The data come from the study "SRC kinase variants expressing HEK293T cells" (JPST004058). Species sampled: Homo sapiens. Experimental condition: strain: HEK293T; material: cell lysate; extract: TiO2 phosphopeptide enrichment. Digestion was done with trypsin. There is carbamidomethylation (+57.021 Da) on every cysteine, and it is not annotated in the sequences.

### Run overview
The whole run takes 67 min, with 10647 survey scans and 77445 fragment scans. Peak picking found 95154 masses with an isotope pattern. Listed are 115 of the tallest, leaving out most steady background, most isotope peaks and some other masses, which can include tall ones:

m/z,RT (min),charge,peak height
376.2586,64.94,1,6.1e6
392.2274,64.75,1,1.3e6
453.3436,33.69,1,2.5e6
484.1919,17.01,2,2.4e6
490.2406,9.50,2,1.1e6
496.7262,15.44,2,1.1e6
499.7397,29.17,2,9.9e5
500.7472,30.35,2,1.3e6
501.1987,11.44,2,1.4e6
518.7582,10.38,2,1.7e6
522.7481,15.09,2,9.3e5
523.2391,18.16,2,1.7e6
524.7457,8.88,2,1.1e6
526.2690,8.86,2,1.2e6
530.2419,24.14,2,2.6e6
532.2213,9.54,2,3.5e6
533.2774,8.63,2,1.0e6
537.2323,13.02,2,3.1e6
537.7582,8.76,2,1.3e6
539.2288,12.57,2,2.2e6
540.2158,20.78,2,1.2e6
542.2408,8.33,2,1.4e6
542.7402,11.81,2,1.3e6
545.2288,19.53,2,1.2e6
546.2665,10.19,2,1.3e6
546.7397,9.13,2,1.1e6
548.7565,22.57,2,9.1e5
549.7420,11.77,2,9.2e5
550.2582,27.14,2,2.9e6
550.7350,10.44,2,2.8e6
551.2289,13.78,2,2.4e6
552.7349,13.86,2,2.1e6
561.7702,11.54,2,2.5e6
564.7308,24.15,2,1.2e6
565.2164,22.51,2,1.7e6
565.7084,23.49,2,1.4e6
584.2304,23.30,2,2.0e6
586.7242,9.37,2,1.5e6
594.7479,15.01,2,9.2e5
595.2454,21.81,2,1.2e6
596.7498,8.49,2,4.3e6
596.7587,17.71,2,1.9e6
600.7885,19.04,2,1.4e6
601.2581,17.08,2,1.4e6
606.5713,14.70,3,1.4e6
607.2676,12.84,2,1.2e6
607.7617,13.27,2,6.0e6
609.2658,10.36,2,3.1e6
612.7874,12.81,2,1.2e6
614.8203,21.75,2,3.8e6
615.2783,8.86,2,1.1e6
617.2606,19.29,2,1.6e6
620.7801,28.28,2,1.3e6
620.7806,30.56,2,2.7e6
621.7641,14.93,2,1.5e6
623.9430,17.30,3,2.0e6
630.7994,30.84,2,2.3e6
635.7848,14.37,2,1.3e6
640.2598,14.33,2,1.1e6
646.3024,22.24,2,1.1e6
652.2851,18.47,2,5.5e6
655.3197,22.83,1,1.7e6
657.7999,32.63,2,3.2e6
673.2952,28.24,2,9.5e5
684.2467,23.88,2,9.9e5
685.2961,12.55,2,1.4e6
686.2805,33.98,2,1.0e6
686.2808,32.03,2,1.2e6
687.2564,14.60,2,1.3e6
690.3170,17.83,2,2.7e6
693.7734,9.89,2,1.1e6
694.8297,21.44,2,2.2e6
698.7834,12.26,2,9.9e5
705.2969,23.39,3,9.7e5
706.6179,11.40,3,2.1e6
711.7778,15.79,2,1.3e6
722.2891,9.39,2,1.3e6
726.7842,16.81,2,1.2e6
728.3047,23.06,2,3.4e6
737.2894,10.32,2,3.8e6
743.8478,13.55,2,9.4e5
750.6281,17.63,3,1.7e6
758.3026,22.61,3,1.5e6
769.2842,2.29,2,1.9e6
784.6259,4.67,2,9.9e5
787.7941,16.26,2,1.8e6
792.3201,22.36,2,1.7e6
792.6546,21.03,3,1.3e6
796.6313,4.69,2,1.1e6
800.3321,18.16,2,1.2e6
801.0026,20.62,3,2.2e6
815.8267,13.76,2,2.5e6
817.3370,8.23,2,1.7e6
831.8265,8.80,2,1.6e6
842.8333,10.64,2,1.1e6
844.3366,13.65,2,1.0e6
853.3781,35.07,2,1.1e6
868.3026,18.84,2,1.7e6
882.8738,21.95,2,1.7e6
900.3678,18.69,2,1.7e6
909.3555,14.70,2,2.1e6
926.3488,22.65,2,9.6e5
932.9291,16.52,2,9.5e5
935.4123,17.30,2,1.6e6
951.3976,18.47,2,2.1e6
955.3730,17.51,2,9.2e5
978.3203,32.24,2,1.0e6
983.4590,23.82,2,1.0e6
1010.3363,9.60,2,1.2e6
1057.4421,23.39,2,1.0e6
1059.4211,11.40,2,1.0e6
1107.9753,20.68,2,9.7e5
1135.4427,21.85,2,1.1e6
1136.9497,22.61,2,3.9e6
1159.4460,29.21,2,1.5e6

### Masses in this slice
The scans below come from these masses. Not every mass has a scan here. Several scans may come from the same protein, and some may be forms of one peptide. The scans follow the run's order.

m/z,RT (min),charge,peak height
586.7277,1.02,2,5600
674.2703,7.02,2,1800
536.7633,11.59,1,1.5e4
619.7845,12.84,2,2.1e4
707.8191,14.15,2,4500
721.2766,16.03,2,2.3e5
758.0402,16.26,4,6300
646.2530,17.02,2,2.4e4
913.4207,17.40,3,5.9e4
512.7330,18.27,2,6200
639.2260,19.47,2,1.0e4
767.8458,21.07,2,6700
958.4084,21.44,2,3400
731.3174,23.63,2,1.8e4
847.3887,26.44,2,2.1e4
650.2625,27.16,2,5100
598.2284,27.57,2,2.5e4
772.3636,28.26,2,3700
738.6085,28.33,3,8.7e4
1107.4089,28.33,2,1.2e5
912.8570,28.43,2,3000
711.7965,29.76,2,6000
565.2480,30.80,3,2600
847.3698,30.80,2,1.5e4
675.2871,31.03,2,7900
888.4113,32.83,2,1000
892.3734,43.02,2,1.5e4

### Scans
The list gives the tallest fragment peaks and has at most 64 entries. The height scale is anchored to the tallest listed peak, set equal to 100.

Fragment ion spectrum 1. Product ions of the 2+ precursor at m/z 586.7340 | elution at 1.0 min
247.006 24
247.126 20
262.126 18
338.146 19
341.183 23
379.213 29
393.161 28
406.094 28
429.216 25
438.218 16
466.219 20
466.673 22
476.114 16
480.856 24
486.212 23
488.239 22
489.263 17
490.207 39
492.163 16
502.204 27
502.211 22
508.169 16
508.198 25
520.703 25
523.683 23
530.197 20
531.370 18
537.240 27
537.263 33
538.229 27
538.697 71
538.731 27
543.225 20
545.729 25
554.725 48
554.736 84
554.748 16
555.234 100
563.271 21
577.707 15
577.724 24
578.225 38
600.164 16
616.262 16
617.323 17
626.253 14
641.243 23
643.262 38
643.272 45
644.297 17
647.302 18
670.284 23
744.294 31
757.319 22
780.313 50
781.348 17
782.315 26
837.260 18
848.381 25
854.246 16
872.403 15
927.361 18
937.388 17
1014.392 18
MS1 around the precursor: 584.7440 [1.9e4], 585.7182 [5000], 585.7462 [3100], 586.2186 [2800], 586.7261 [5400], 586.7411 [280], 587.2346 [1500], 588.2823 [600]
Matched peaks: 502.211 (a5), 530.197 (b5), 543.225 (y8++), 554.736 (prec-CH4SO++), 555.234 (prec-CH4SO++ M+1), 577.724 (prec-H2O++), 578.225 (prec-NH3++), 643.262 (y4), 780.313 (y5), 927.361 (y6), 1014.392 (y7)
Ranked matches:
* SASM[+15.9949]HPY[+79.9663]QR (fairly high)

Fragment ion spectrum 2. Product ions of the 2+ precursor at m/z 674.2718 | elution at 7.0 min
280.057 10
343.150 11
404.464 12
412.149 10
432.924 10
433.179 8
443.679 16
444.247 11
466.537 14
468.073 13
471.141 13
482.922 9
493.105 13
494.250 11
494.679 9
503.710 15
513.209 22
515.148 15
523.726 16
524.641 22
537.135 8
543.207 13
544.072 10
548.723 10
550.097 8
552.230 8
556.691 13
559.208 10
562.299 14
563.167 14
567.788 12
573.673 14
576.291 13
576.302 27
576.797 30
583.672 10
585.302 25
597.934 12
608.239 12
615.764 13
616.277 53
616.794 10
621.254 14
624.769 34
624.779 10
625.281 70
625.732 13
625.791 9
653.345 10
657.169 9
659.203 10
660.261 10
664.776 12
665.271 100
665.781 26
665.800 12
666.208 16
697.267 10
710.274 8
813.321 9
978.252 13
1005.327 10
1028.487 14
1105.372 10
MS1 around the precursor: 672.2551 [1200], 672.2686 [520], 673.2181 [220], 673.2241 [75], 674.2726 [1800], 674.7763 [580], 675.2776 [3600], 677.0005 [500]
Matched peaks: 625.281 (prec-H3PO4++), 665.271 (prec-H2O++), 1005.327 (b8), 1105.372 (y9-NH3)
Ranked matches:
* KPQS[+79.9663]S[+79.9663]STEPAR (very low)
* KPQSS[+79.9663]S[+79.9663]TEPAR (very low)
* KPQS[+79.9663]SS[+79.9663]TEPAR (very low)
* KPQSS[+79.9663]ST[+79.9663]EPAR (very low)
Positional isomers that this scan does not fully resolve.

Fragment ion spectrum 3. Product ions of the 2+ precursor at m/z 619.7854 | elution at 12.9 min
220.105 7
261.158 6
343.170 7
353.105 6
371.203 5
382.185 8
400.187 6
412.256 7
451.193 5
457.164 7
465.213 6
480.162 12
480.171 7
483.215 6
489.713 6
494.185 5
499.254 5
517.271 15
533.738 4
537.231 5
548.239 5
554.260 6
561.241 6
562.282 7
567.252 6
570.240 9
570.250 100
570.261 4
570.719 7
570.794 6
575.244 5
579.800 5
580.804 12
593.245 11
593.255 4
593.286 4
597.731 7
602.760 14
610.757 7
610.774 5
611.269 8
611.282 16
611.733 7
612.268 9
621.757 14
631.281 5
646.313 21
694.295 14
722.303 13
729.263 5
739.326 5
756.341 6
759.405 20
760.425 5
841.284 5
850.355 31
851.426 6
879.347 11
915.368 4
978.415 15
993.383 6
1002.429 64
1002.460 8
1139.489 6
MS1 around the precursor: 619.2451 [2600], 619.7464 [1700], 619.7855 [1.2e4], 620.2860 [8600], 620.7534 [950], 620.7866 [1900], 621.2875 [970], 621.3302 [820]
Matched peaks: 261.158 (y2), 371.203 (y6-H2O++), 480.162 (b3), 489.713 (b7++), 494.185 (int. HY[+79.9663]L), 499.254 (int. LEQQ), 517.271 (y4), 561.241 (y8-H2O++), 570.250 (y8++), 570.794 (prec-H3PO4++), 575.244 (b4-H2O), 593.245 (b4), 610.774 (prec-H2O++), 611.269 (prec-NH3++), 646.313 (y5), 694.295 (a5), 722.303 (b5), 759.405 (y6), 850.355 (b6), 978.415 (b7), 1002.429 (y7), 1139.489 (y8)
Ranked matches:
* VHY[+79.9663]LEQQNK (high)

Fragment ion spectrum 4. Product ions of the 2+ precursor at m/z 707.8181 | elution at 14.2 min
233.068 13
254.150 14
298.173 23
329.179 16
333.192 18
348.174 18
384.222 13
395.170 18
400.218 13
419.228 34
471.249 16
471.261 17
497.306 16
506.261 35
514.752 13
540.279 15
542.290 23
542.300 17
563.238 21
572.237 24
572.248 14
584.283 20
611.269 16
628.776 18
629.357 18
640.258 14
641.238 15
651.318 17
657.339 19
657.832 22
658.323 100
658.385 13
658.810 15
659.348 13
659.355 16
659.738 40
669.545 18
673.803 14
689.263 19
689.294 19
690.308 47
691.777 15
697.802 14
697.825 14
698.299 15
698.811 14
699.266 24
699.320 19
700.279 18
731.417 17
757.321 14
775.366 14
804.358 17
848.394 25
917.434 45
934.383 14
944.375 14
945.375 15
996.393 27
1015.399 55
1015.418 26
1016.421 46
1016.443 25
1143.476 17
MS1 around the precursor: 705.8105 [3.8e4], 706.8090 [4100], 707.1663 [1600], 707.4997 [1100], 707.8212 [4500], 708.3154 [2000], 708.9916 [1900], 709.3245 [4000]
Matched peaks: 254.150 (b3-H2O), 384.222 (int. IQAA), 400.218 (b4), 419.228 (y4), 471.261 (b5), 506.261 (y5), 542.290 (b6), 563.238 (y11-H2O++), 572.237 (y11++), 628.776 (y12++), 698.811 (prec-H2O++), 775.366 (y8-H3PO4), 917.434 (y10-H3PO4), 944.375 (y9), 945.375 (y9 M+1), 996.393 (b10), 1015.418 (y10), 1143.476 (y11)
Ranked matches:
* ASIQAAS[+79.9663]AESSGQK (fairly high)

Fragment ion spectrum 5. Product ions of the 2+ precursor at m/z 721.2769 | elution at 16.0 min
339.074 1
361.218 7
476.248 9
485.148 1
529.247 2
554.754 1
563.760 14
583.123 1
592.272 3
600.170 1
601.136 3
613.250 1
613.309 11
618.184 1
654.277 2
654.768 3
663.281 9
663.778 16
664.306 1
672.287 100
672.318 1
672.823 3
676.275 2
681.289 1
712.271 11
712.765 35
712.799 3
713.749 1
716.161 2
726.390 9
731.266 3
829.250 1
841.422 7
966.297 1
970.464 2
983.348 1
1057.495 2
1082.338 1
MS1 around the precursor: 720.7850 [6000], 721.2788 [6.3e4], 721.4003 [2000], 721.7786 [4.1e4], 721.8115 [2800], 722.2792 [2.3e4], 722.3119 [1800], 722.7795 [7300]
Matched peaks: 361.218 (y3), 476.248 (y4), 529.247 (y9++), 563.760 (y10-H3PO4++), 583.123 (b5-H2O), 592.272 (y11-H3PO4++), 601.136 (b5), 613.309 (y5), 618.184 (b6-H3PO4), 672.287 (prec-H3PO4++), 712.271 (prec-H2O++), 712.765 (prec-NH3++), 716.161 (b6), 726.390 (y6), 731.266 (b7-H3PO4), 829.250 (b7), 841.422 (y7), 966.297 (b8), 970.464 (y8), 983.348 (b9-H3PO4), 1057.495 (y9)
Ranked matches:
* CGS[+79.9663]SEDLHDSVR (high)

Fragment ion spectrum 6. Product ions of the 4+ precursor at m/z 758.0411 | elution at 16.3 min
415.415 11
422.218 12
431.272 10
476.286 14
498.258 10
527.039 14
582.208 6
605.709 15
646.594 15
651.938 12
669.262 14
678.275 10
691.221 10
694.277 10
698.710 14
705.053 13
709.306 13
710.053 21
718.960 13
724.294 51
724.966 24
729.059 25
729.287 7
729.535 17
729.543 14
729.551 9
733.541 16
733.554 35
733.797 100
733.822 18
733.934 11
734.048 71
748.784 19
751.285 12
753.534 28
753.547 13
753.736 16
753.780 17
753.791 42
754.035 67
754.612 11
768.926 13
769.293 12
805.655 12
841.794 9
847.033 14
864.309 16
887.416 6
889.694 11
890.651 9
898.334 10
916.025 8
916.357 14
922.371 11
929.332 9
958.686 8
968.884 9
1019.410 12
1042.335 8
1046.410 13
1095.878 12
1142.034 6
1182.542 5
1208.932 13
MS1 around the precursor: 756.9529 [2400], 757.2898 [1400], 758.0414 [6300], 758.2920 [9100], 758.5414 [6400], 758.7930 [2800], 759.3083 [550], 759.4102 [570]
Matched peaks: 582.208 (b5), 733.541 (prec-H3PO4++++), 753.534 (prec-H2O++++), 753.780 (prec-NH3++++), 898.334 (b16-NH3++), 916.357 (y15++), 922.371 (b8-H2O)
Ranked matches:
* EHEEGRDSEEGPRCGSS[+79.9663]EDLHDS[+79.9663]VR (very low)
* EHEEGRDSEEGPRCGS[+79.9663]SEDLHDS[+79.9663]VR (very low)
* EHEEGRDS[+79.9663]EEGPRCGSSEDLHDS[+79.9663]VR (very low)
* EHEEGRDSEEGPRCGS[+79.9663]S[+79.9663]EDLHDSVR (very low)
Positional isomers that this scan does not fully resolve.

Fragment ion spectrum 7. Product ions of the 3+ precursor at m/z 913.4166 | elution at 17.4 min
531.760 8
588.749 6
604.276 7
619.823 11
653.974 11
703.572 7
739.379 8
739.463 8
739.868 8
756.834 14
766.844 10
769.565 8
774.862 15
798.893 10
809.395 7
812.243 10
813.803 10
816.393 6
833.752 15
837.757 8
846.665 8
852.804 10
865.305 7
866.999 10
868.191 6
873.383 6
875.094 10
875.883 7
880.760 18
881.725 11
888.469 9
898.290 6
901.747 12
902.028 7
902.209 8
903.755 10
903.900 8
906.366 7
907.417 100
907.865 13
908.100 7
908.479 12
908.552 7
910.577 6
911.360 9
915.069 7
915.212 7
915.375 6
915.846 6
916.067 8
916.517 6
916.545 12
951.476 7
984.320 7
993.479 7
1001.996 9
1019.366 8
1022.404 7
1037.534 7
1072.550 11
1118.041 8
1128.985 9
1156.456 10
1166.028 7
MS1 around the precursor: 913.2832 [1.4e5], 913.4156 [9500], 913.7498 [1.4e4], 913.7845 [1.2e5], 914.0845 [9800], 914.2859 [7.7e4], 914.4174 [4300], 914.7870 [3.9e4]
Matched peaks: 531.760 (y12-H3PO4++), 809.395 (y9), 873.383 (b14++), 880.760 (prec-H3PO4+++), 907.417 (prec-H2O+++), 993.479 (y11), 1128.985 (y21++), 1166.028 (b21++)
Ranked matches:
* ERPVQS[+79.9663]LKTSRDTS[+79.9663]PSSGSAVSSSK (very low)
* ERPVQSLKTS[+79.9663]RDTS[+79.9663]PSSGSAVSSSK (very low)
* ERPVQS[+79.9663]LKTS[+79.9663]RDTSPSSGSAVSSSK (very low)
* ERPVQSLKTSRDT[+79.9663]S[+79.9663]PSSGSAVSSSK (very low)
Positional isomers that this scan does not fully resolve.

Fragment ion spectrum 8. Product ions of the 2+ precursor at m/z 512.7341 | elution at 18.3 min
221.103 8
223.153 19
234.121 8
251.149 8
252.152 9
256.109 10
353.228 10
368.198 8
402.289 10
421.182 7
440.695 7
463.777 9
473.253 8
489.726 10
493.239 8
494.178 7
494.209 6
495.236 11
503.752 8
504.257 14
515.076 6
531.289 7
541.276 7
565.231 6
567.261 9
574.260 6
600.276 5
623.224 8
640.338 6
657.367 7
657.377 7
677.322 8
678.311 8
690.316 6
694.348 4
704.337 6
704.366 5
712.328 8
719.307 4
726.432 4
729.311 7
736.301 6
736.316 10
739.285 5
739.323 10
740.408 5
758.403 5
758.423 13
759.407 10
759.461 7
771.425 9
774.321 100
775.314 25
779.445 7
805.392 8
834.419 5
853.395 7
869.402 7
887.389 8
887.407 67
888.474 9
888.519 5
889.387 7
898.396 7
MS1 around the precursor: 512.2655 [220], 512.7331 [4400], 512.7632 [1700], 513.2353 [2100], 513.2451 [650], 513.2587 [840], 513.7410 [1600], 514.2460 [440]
Matched peaks: 223.153 (a2), 251.149 (b2), 494.178 (b3), 531.289 (y4), 623.224 (b4), 736.301 (b5), 774.321 (y5), 869.402 (y6-H2O), 887.407 (y6)
Ranked matches:
* HLY[+79.9663]ELNR (high)

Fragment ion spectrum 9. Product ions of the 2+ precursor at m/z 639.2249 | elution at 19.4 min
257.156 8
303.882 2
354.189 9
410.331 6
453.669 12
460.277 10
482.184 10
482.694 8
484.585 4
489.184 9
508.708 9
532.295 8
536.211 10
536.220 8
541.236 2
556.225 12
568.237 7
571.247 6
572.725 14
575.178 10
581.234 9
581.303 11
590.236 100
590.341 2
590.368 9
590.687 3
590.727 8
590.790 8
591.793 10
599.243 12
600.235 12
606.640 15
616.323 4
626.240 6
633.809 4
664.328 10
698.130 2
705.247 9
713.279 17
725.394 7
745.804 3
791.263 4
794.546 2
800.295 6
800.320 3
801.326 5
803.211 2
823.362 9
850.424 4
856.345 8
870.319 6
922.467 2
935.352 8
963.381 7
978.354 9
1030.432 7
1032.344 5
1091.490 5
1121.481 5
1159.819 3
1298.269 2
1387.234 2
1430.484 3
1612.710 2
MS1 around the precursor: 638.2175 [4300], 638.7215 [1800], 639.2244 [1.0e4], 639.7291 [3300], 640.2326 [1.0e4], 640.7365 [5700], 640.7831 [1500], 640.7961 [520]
Matched peaks: 482.184 (y7++), 489.184 (y3), 590.236 (prec-H3PO4++), 626.240 (y4), 713.279 (y5), 800.320 (y6), 963.381 (y7)
Ranked matches:
* S[+79.9663]FYSSHY[+79.9663]AR (high)

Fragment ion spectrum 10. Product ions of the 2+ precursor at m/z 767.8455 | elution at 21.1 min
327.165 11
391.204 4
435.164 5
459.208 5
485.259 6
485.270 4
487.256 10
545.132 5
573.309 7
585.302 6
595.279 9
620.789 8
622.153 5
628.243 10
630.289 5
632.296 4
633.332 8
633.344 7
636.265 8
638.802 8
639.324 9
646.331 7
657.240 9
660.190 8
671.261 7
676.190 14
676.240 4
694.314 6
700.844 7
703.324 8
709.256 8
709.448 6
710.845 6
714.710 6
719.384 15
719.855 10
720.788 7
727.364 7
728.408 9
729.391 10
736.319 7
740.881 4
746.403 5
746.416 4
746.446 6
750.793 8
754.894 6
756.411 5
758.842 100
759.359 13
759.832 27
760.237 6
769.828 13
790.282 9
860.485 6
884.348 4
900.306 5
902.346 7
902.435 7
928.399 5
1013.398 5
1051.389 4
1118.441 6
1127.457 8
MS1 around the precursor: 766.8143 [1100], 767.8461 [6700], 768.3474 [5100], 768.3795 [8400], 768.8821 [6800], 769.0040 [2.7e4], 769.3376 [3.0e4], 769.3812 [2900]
Matched peaks: 487.256 (y4-NH3), 595.279 (y9++), 630.289 (y10-NH3++), 633.332 (y5), 638.802 (y10++), 676.190 (b5), 694.314 (y11-H2O++), 703.324 (y11++), 728.408 (y6-H2O), 729.391 (y6-NH3), 746.416 (y6), 758.842 (prec-H2O++), 884.348 (b7-H2O), 902.346 (b7), 1013.398 (b8-H2O), 1118.441 (b9)
Ranked matches:
* EESSY[+79.9663]ILESNRK (high)

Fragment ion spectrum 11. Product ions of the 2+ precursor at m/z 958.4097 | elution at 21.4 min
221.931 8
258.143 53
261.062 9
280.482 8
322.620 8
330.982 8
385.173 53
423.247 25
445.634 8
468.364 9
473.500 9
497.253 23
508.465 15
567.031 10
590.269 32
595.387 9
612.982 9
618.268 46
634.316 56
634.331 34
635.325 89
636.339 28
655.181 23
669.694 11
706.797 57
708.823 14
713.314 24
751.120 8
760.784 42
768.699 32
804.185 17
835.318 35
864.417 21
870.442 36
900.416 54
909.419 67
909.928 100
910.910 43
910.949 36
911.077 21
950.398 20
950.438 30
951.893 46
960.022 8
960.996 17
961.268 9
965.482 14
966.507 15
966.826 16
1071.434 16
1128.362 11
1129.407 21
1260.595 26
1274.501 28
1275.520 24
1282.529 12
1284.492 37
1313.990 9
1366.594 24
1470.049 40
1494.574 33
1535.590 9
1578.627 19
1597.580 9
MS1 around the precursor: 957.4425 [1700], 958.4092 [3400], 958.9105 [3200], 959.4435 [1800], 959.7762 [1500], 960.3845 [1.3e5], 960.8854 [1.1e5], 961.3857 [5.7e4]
Matched peaks: 258.143 (y2-NH3), 634.316 (y5), 713.314 (b7), 864.417 (y7), 909.419 (prec-H3PO4++), 909.928 (prec-H3PO4++ M+1), 1366.594 (y13-H3PO4), 1494.574 (b14), 1578.627 (y14)
Ranked matches:
* HSLNSSSAS[+79.9663]TTEPDFQK (low)
* HS[+79.9663]LNSSSASTTEPDFQK (very low)
* HSLNSSS[+79.9663]ASTTEPDFQK (very low)
* HSLNSSSAST[+79.9663]TEPDFQK (very low)
Positional isomers that this scan does not fully resolve.

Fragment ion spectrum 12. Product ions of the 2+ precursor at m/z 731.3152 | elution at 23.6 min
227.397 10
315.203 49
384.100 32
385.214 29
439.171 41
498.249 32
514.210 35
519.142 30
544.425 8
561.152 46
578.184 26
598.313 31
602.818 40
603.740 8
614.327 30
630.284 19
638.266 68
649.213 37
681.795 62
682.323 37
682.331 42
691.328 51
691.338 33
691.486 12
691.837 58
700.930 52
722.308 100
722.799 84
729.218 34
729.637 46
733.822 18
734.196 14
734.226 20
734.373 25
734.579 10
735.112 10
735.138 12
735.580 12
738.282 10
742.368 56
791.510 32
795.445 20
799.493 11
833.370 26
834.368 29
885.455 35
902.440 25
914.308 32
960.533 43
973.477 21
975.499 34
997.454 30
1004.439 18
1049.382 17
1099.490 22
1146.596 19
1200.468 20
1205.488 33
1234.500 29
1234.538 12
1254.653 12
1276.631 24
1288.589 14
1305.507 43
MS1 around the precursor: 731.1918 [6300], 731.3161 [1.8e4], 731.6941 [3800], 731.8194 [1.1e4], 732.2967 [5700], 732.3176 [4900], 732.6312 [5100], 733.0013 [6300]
Matched peaks: 385.214 (b3), 561.152 (y3-NH3), 649.213 (y4), 682.323 (prec-H3PO4++), 722.308 (prec-H2O++), 722.799 (prec-NH3++), 742.368 (b6), 1305.507 (y10)
Ranked matches:
* RLDEDLAAY[+79.9663]CR (high)

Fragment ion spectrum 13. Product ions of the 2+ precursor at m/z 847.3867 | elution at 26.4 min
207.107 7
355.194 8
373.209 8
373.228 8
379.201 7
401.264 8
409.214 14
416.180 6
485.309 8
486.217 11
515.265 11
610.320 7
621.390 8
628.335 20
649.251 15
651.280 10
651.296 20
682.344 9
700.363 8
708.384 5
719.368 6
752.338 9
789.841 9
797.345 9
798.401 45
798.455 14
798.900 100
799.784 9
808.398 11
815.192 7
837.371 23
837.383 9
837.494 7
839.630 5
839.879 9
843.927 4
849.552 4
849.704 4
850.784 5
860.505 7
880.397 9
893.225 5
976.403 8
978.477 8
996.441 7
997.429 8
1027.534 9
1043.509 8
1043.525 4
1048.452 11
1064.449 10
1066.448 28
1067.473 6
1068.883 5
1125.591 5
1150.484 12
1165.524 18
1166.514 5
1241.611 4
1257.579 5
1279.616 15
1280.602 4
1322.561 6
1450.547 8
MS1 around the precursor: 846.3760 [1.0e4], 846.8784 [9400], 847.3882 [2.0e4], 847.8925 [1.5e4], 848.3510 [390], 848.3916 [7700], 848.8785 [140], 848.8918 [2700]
Matched peaks: 373.228 (y3), 416.180 (b4), 610.320 (b6-H2O), 628.335 (b6), 651.280 (y5), 682.344 (b7-NH3), 752.338 (y6), 798.401 (prec-H3PO4++), 880.397 (y7), 1043.509 (b10), 1048.452 (y9-H2O), 1066.448 (y9), 1165.524 (y10)
Ranked matches:
* NDSVIVADQTPT[+79.9663]PTR (medium)
* NDSVIVADQTPTPT[+79.9663]R (very low)
Positional isomers that this scan does not fully resolve.

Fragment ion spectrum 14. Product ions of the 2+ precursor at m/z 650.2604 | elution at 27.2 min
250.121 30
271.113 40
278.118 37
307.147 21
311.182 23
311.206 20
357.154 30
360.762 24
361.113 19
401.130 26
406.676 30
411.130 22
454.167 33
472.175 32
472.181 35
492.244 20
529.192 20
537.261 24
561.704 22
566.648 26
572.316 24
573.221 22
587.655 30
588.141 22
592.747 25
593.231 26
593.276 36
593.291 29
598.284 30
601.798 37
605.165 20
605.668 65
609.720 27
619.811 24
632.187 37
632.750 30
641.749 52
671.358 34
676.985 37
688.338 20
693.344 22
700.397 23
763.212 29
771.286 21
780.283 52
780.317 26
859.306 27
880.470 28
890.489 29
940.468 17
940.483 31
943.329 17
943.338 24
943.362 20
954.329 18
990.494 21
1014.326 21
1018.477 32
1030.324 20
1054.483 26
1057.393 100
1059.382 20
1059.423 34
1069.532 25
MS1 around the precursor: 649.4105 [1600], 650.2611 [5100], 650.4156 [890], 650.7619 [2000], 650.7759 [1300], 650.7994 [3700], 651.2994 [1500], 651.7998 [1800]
Matched peaks: 307.147 (y2), 472.175 (y6++), 529.192 (y7++), 537.261 (y4), 641.749 (prec-NH3++), 780.283 (y5), 943.338 (y6), 1057.393 (y7)
Ranked matches:
* LENYY[+79.9663]MVCK (high)

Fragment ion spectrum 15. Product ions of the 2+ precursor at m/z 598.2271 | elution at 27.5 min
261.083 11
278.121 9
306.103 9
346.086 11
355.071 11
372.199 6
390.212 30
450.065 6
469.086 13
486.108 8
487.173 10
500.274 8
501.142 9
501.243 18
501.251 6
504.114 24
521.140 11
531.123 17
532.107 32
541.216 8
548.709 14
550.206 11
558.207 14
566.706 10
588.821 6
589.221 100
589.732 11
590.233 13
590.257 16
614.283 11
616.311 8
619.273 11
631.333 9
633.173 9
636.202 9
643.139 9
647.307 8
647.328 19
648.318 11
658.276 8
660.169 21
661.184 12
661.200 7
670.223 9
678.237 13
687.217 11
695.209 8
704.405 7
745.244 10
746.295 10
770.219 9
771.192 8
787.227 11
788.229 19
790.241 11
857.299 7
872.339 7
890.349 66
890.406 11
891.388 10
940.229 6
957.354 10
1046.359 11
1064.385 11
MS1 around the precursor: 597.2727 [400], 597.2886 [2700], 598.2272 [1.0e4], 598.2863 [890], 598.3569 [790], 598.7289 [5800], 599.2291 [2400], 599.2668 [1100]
Matched peaks: none
Ranked matches: no peptide assigned

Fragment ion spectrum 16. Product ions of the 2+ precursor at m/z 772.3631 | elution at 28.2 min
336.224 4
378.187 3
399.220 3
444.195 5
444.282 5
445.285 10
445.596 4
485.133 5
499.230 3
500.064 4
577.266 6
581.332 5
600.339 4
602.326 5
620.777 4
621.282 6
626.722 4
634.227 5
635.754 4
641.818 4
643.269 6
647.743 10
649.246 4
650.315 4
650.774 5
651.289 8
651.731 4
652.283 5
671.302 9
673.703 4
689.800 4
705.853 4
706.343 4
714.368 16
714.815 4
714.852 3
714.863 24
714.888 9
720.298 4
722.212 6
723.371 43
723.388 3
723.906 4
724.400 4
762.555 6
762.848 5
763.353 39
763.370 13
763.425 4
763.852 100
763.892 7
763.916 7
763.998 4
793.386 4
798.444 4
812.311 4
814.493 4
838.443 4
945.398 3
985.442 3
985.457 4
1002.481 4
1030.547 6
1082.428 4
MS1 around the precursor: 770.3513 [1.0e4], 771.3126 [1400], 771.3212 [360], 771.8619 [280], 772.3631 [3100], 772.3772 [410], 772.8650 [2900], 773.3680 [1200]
Matched peaks: 444.282 (y4), 650.315 (b12-H3PO4++), 723.371 (prec-H3PO4++), 763.353 (prec-H2O++), 763.852 (prec-NH3++), 814.493 (y7), 1002.481 (b9-H3PO4), 1030.547 (y9), 1082.428 (b9-H2O)
Ranked matches:
* QAS[+79.9663]FTDVRDPSLK (fairly high)

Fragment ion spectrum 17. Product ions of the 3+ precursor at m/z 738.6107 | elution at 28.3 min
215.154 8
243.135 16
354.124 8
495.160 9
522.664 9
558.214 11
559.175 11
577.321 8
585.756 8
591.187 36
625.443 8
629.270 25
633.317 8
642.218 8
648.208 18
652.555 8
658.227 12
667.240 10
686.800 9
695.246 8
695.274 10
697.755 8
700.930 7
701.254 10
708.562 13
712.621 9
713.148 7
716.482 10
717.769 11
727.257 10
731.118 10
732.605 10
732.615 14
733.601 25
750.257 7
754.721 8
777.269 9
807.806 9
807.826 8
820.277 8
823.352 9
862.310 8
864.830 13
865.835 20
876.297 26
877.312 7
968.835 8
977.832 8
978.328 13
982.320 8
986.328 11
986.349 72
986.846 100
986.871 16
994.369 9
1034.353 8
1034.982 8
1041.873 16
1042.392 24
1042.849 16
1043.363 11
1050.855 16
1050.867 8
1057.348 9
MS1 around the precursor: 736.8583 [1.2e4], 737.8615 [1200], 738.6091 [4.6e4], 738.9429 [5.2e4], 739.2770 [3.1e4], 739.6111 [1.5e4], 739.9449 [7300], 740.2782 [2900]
Matched peaks: 243.135 (b2), 585.756 (y9++), 591.187 (b8++), 629.270 (y10++), 648.208 (b9++), 697.755 (b10++), 732.605 (prec-H2O+++), 807.806 (y12++), 864.830 (y13++), 977.832 (y14-NH3++), 978.328 (y14-NH3++ M+1), 986.349 (y14++), 986.846 (y14++ M+1), 1034.353 (b15++), 1041.873 (y15-H2O++), 1050.867 (y15++)
Ranked matches:
* LEY[+79.9663]NY[+79.9663]NSHNVY[+79.9663]IMADK (high)

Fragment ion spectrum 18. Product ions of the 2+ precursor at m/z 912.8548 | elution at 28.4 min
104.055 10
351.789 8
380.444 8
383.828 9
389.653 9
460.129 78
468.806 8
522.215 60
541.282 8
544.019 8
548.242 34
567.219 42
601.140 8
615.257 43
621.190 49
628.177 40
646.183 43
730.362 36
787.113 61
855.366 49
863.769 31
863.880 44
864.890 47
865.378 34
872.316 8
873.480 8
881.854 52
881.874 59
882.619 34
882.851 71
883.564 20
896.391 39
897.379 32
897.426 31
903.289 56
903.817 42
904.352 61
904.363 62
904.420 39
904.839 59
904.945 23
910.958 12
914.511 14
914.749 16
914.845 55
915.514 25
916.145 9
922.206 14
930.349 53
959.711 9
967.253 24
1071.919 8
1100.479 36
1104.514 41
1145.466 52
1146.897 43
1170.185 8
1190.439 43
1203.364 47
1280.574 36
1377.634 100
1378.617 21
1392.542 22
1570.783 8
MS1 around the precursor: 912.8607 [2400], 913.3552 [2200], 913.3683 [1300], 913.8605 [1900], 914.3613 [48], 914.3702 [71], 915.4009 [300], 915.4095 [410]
Matched peaks: none
Ranked matches: unassigned

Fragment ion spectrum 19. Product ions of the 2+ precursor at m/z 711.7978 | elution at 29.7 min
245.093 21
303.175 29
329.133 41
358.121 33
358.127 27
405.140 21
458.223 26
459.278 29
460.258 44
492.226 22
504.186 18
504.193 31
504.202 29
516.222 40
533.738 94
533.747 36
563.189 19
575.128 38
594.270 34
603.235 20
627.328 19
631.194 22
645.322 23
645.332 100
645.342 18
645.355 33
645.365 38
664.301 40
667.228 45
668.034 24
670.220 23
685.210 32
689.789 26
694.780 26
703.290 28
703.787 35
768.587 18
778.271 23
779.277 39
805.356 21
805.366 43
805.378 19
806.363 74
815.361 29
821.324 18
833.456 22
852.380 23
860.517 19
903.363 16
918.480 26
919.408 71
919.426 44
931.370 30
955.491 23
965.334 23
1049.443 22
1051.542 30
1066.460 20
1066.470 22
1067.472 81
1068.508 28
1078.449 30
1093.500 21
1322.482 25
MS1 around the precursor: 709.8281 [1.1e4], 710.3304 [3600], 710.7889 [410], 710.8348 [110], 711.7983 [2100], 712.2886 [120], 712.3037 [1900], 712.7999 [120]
Matched peaks: 303.175 (y2), 504.186 (b3), 533.738 (y9++), 627.328 (y6-H2O), 645.332 (y6), 703.290 (prec-NH3++), 703.787 (prec-NH3++ M+1), 778.271 (b5), 805.366 (y7), 919.408 (y8), 1049.443 (y9-NH3), 1066.470 (y9)
Ranked matches:
* Y[+79.9663]LFNCGEGVQR (high)

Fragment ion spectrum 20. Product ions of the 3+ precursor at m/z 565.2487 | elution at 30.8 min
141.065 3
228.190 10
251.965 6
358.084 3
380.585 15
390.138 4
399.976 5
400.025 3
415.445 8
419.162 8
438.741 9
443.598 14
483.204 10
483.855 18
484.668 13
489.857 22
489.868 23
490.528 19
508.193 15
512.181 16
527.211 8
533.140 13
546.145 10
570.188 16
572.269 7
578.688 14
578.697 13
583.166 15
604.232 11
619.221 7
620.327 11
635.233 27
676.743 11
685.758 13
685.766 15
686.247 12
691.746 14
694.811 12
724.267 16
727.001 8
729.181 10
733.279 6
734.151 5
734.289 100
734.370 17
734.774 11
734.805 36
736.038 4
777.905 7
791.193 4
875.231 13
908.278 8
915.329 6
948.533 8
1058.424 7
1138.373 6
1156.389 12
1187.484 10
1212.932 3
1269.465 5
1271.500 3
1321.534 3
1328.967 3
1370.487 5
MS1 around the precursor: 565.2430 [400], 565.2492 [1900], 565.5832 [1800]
Matched peaks: 390.138 (y2), 489.857 (y10+++), 527.211 (y3), 570.188 (y7-NH3++), 578.688 (y7++), 635.233 (y8++), 676.743 (y9-H2O++), 685.758 (y9++), 734.289 (y10++), 1138.373 (y7-H2O), 1156.389 (y7), 1269.465 (y8), 1370.487 (y9)
Ranked matches:
* IIPTLEEY[+79.9663]QHY[+79.9663]K (high)

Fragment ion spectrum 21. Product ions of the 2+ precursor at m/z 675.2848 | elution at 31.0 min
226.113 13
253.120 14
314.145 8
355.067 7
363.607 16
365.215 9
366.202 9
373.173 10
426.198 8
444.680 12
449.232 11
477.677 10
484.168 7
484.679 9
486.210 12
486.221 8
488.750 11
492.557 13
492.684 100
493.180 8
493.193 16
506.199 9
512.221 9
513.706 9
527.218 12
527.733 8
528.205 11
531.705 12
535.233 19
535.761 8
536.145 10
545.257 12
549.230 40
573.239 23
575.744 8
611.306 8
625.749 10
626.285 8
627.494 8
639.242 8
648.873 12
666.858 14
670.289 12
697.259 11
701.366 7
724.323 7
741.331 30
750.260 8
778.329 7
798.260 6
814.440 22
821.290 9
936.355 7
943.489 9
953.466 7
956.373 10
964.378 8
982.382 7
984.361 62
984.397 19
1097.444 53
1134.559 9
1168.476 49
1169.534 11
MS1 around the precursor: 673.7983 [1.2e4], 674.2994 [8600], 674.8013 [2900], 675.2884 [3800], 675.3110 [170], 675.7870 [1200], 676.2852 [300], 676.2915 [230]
Matched peaks: 253.120 (y2), 366.202 (y3), 484.168 (b8-NH3++), 486.210 (b4), 492.684 (b8++), 549.230 (b9++), 573.239 (b5), 575.744 (b10-H2O++), 670.289 (b6), 741.331 (b7), 984.361 (b8), 1097.444 (b9), 1168.476 (b10)
Ranked matches:
* AYHNSPAY[+79.9663]LAY (high)

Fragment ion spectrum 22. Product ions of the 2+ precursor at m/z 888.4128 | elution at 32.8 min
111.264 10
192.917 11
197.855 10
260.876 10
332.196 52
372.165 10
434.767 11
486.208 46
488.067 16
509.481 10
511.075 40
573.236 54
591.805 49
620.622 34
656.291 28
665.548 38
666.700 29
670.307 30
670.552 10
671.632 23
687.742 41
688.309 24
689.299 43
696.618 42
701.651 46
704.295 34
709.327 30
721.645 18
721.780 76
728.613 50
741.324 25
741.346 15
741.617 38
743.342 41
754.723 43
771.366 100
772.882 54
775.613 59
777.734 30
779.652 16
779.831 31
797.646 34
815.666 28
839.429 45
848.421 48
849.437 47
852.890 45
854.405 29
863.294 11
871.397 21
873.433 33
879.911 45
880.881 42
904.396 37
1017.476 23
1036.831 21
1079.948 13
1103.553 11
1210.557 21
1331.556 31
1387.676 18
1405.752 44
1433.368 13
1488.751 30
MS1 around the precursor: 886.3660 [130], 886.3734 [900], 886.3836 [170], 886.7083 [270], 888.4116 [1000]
Against scan 21, this peptide measures about 426.26 Da heavier. Recurring here: that scan's b4, b5 and b7.
Matched peaks: 332.196 (y3), 372.165 (b3), 486.208 (b4), 573.236 (b5), 670.307 (b6), 688.309 (y5), 741.324 (b7), 771.366 (y13++), 779.831 (b13++), 839.429 (prec-H3PO4++), 852.890 (y14++), 879.911 (prec-NH3++), 904.396 (b8), 1017.476 (b9), 1331.556 (b11)
Ranked matches:
* AYHNSPAYLAY[+79.9663]INAK (high)

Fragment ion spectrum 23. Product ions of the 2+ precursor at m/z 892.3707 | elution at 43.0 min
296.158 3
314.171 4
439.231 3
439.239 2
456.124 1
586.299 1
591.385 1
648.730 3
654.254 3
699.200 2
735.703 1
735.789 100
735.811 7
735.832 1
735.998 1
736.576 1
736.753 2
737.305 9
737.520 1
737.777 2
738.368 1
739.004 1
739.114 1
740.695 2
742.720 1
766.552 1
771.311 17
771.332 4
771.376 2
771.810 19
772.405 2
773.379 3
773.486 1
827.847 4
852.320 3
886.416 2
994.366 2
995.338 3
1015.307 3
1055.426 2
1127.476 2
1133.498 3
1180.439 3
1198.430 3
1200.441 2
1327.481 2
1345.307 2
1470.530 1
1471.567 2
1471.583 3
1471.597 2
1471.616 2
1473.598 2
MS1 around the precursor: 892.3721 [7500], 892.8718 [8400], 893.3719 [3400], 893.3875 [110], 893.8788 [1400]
Matched peaks: 296.158 (b3-H2O), 314.171 (b3), 439.231 (y3), 586.299 (y4), 654.254 (b5), 699.200 (int. PY[+79.9663]DEN), 735.789 (y10++), 771.311 (y11++), 771.810 (y11++ M+1), 827.847 (y12++), 886.416 (y6), 994.366 (b8-H2O), 995.338 (b8-NH3), 1180.439 (b9-H2O), 1198.430 (b9), 1327.481 (b10-H2O)
Ranked matches:
* ELAPY[+79.9663]DENWFYTR (high)

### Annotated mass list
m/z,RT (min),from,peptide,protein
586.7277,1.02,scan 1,SASM[+15.9949]HPY[+79.9663]QR,MED8
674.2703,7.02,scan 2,KPQS[+79.9663]S[+79.9663]STEPAR (only a guess),"HDGFL2, if the peptide is right"
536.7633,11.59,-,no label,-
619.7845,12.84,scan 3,VHY[+79.9663]LEQQNK,NEFM
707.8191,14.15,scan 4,ASIQAAS[+79.9663]AESSGQK,DNTTIP2
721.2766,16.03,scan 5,CGS[+79.9663]SEDLHDSVR,HDGFL2
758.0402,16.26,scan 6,EHEEGRDSEEGPRCGSS[+79.9663]EDLHDS[+79.9663]VR (only a guess),"HDGFL2, if the peptide is right"
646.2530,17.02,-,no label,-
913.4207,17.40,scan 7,ERPVQS[+79.9663]LKTSRDTS[+79.9663]PSSGSAVSSSK (only a guess),"PPHLN1, if the peptide is right"
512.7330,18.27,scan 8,HLY[+79.9663]ELNR,USP32 (or a close relative)
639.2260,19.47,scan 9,S[+79.9663]FYSSHY[+79.9663]AR,PPHLN1
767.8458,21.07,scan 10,EESSY[+79.9663]ILESNRK,RUFY3
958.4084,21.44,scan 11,HSLNSSSAS[+79.9663]TTEPDFQK (only a guess),"LRPPRC, if the peptide is right"
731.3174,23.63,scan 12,RLDEDLAAY[+79.9663]CR,CNP
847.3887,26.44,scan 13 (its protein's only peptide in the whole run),NDSVIVADQTPT[+79.9663]PTR (site uncertain),ATF2 (rests on one peptide)
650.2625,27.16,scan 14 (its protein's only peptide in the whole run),LENYY[+79.9663]MVCK,DDX55 (rests on one peptide)
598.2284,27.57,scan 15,no label,-
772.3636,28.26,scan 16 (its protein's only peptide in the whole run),QAS[+79.9663]FTDVRDPSLK,VPS13A (rests on one peptide)
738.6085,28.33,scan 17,LEY[+79.9663]NY[+79.9663]NSHNVY[+79.9663]IMADK,GFP
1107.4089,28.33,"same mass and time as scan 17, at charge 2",LEY[+79.9663]NY[+79.9663]NSHNVY[+79.9663]IMADK,GFP
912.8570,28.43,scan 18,no label,-
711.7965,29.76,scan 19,Y[+79.9663]LFNCGEGVQR,ELAC2
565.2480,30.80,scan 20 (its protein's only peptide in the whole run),IIPTLEEY[+79.9663]QHY[+79.9663]K,HNRNPK (rests on one peptide)
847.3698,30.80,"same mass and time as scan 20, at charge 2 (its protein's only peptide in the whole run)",IIPTLEEY[+79.9663]QHY[+79.9663]K,HNRNPK (rests on one peptide)
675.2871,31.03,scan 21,AYHNSPAY[+79.9663]LAY,SMARCE1
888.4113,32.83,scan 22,AYHNSPAYLAY[+79.9663]INAK,SMARCE1
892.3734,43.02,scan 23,ELAPY[+79.9663]DENWFYTR,RPS19

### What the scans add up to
- Scans 21 and 22: 2 peptides of SWI/SNF-related matrix-associated actin-dependent regulator of chromatin subfamily E member 1 (SMARCE1, Q969G3). These scans cover residues 132-146 of its 411 residues.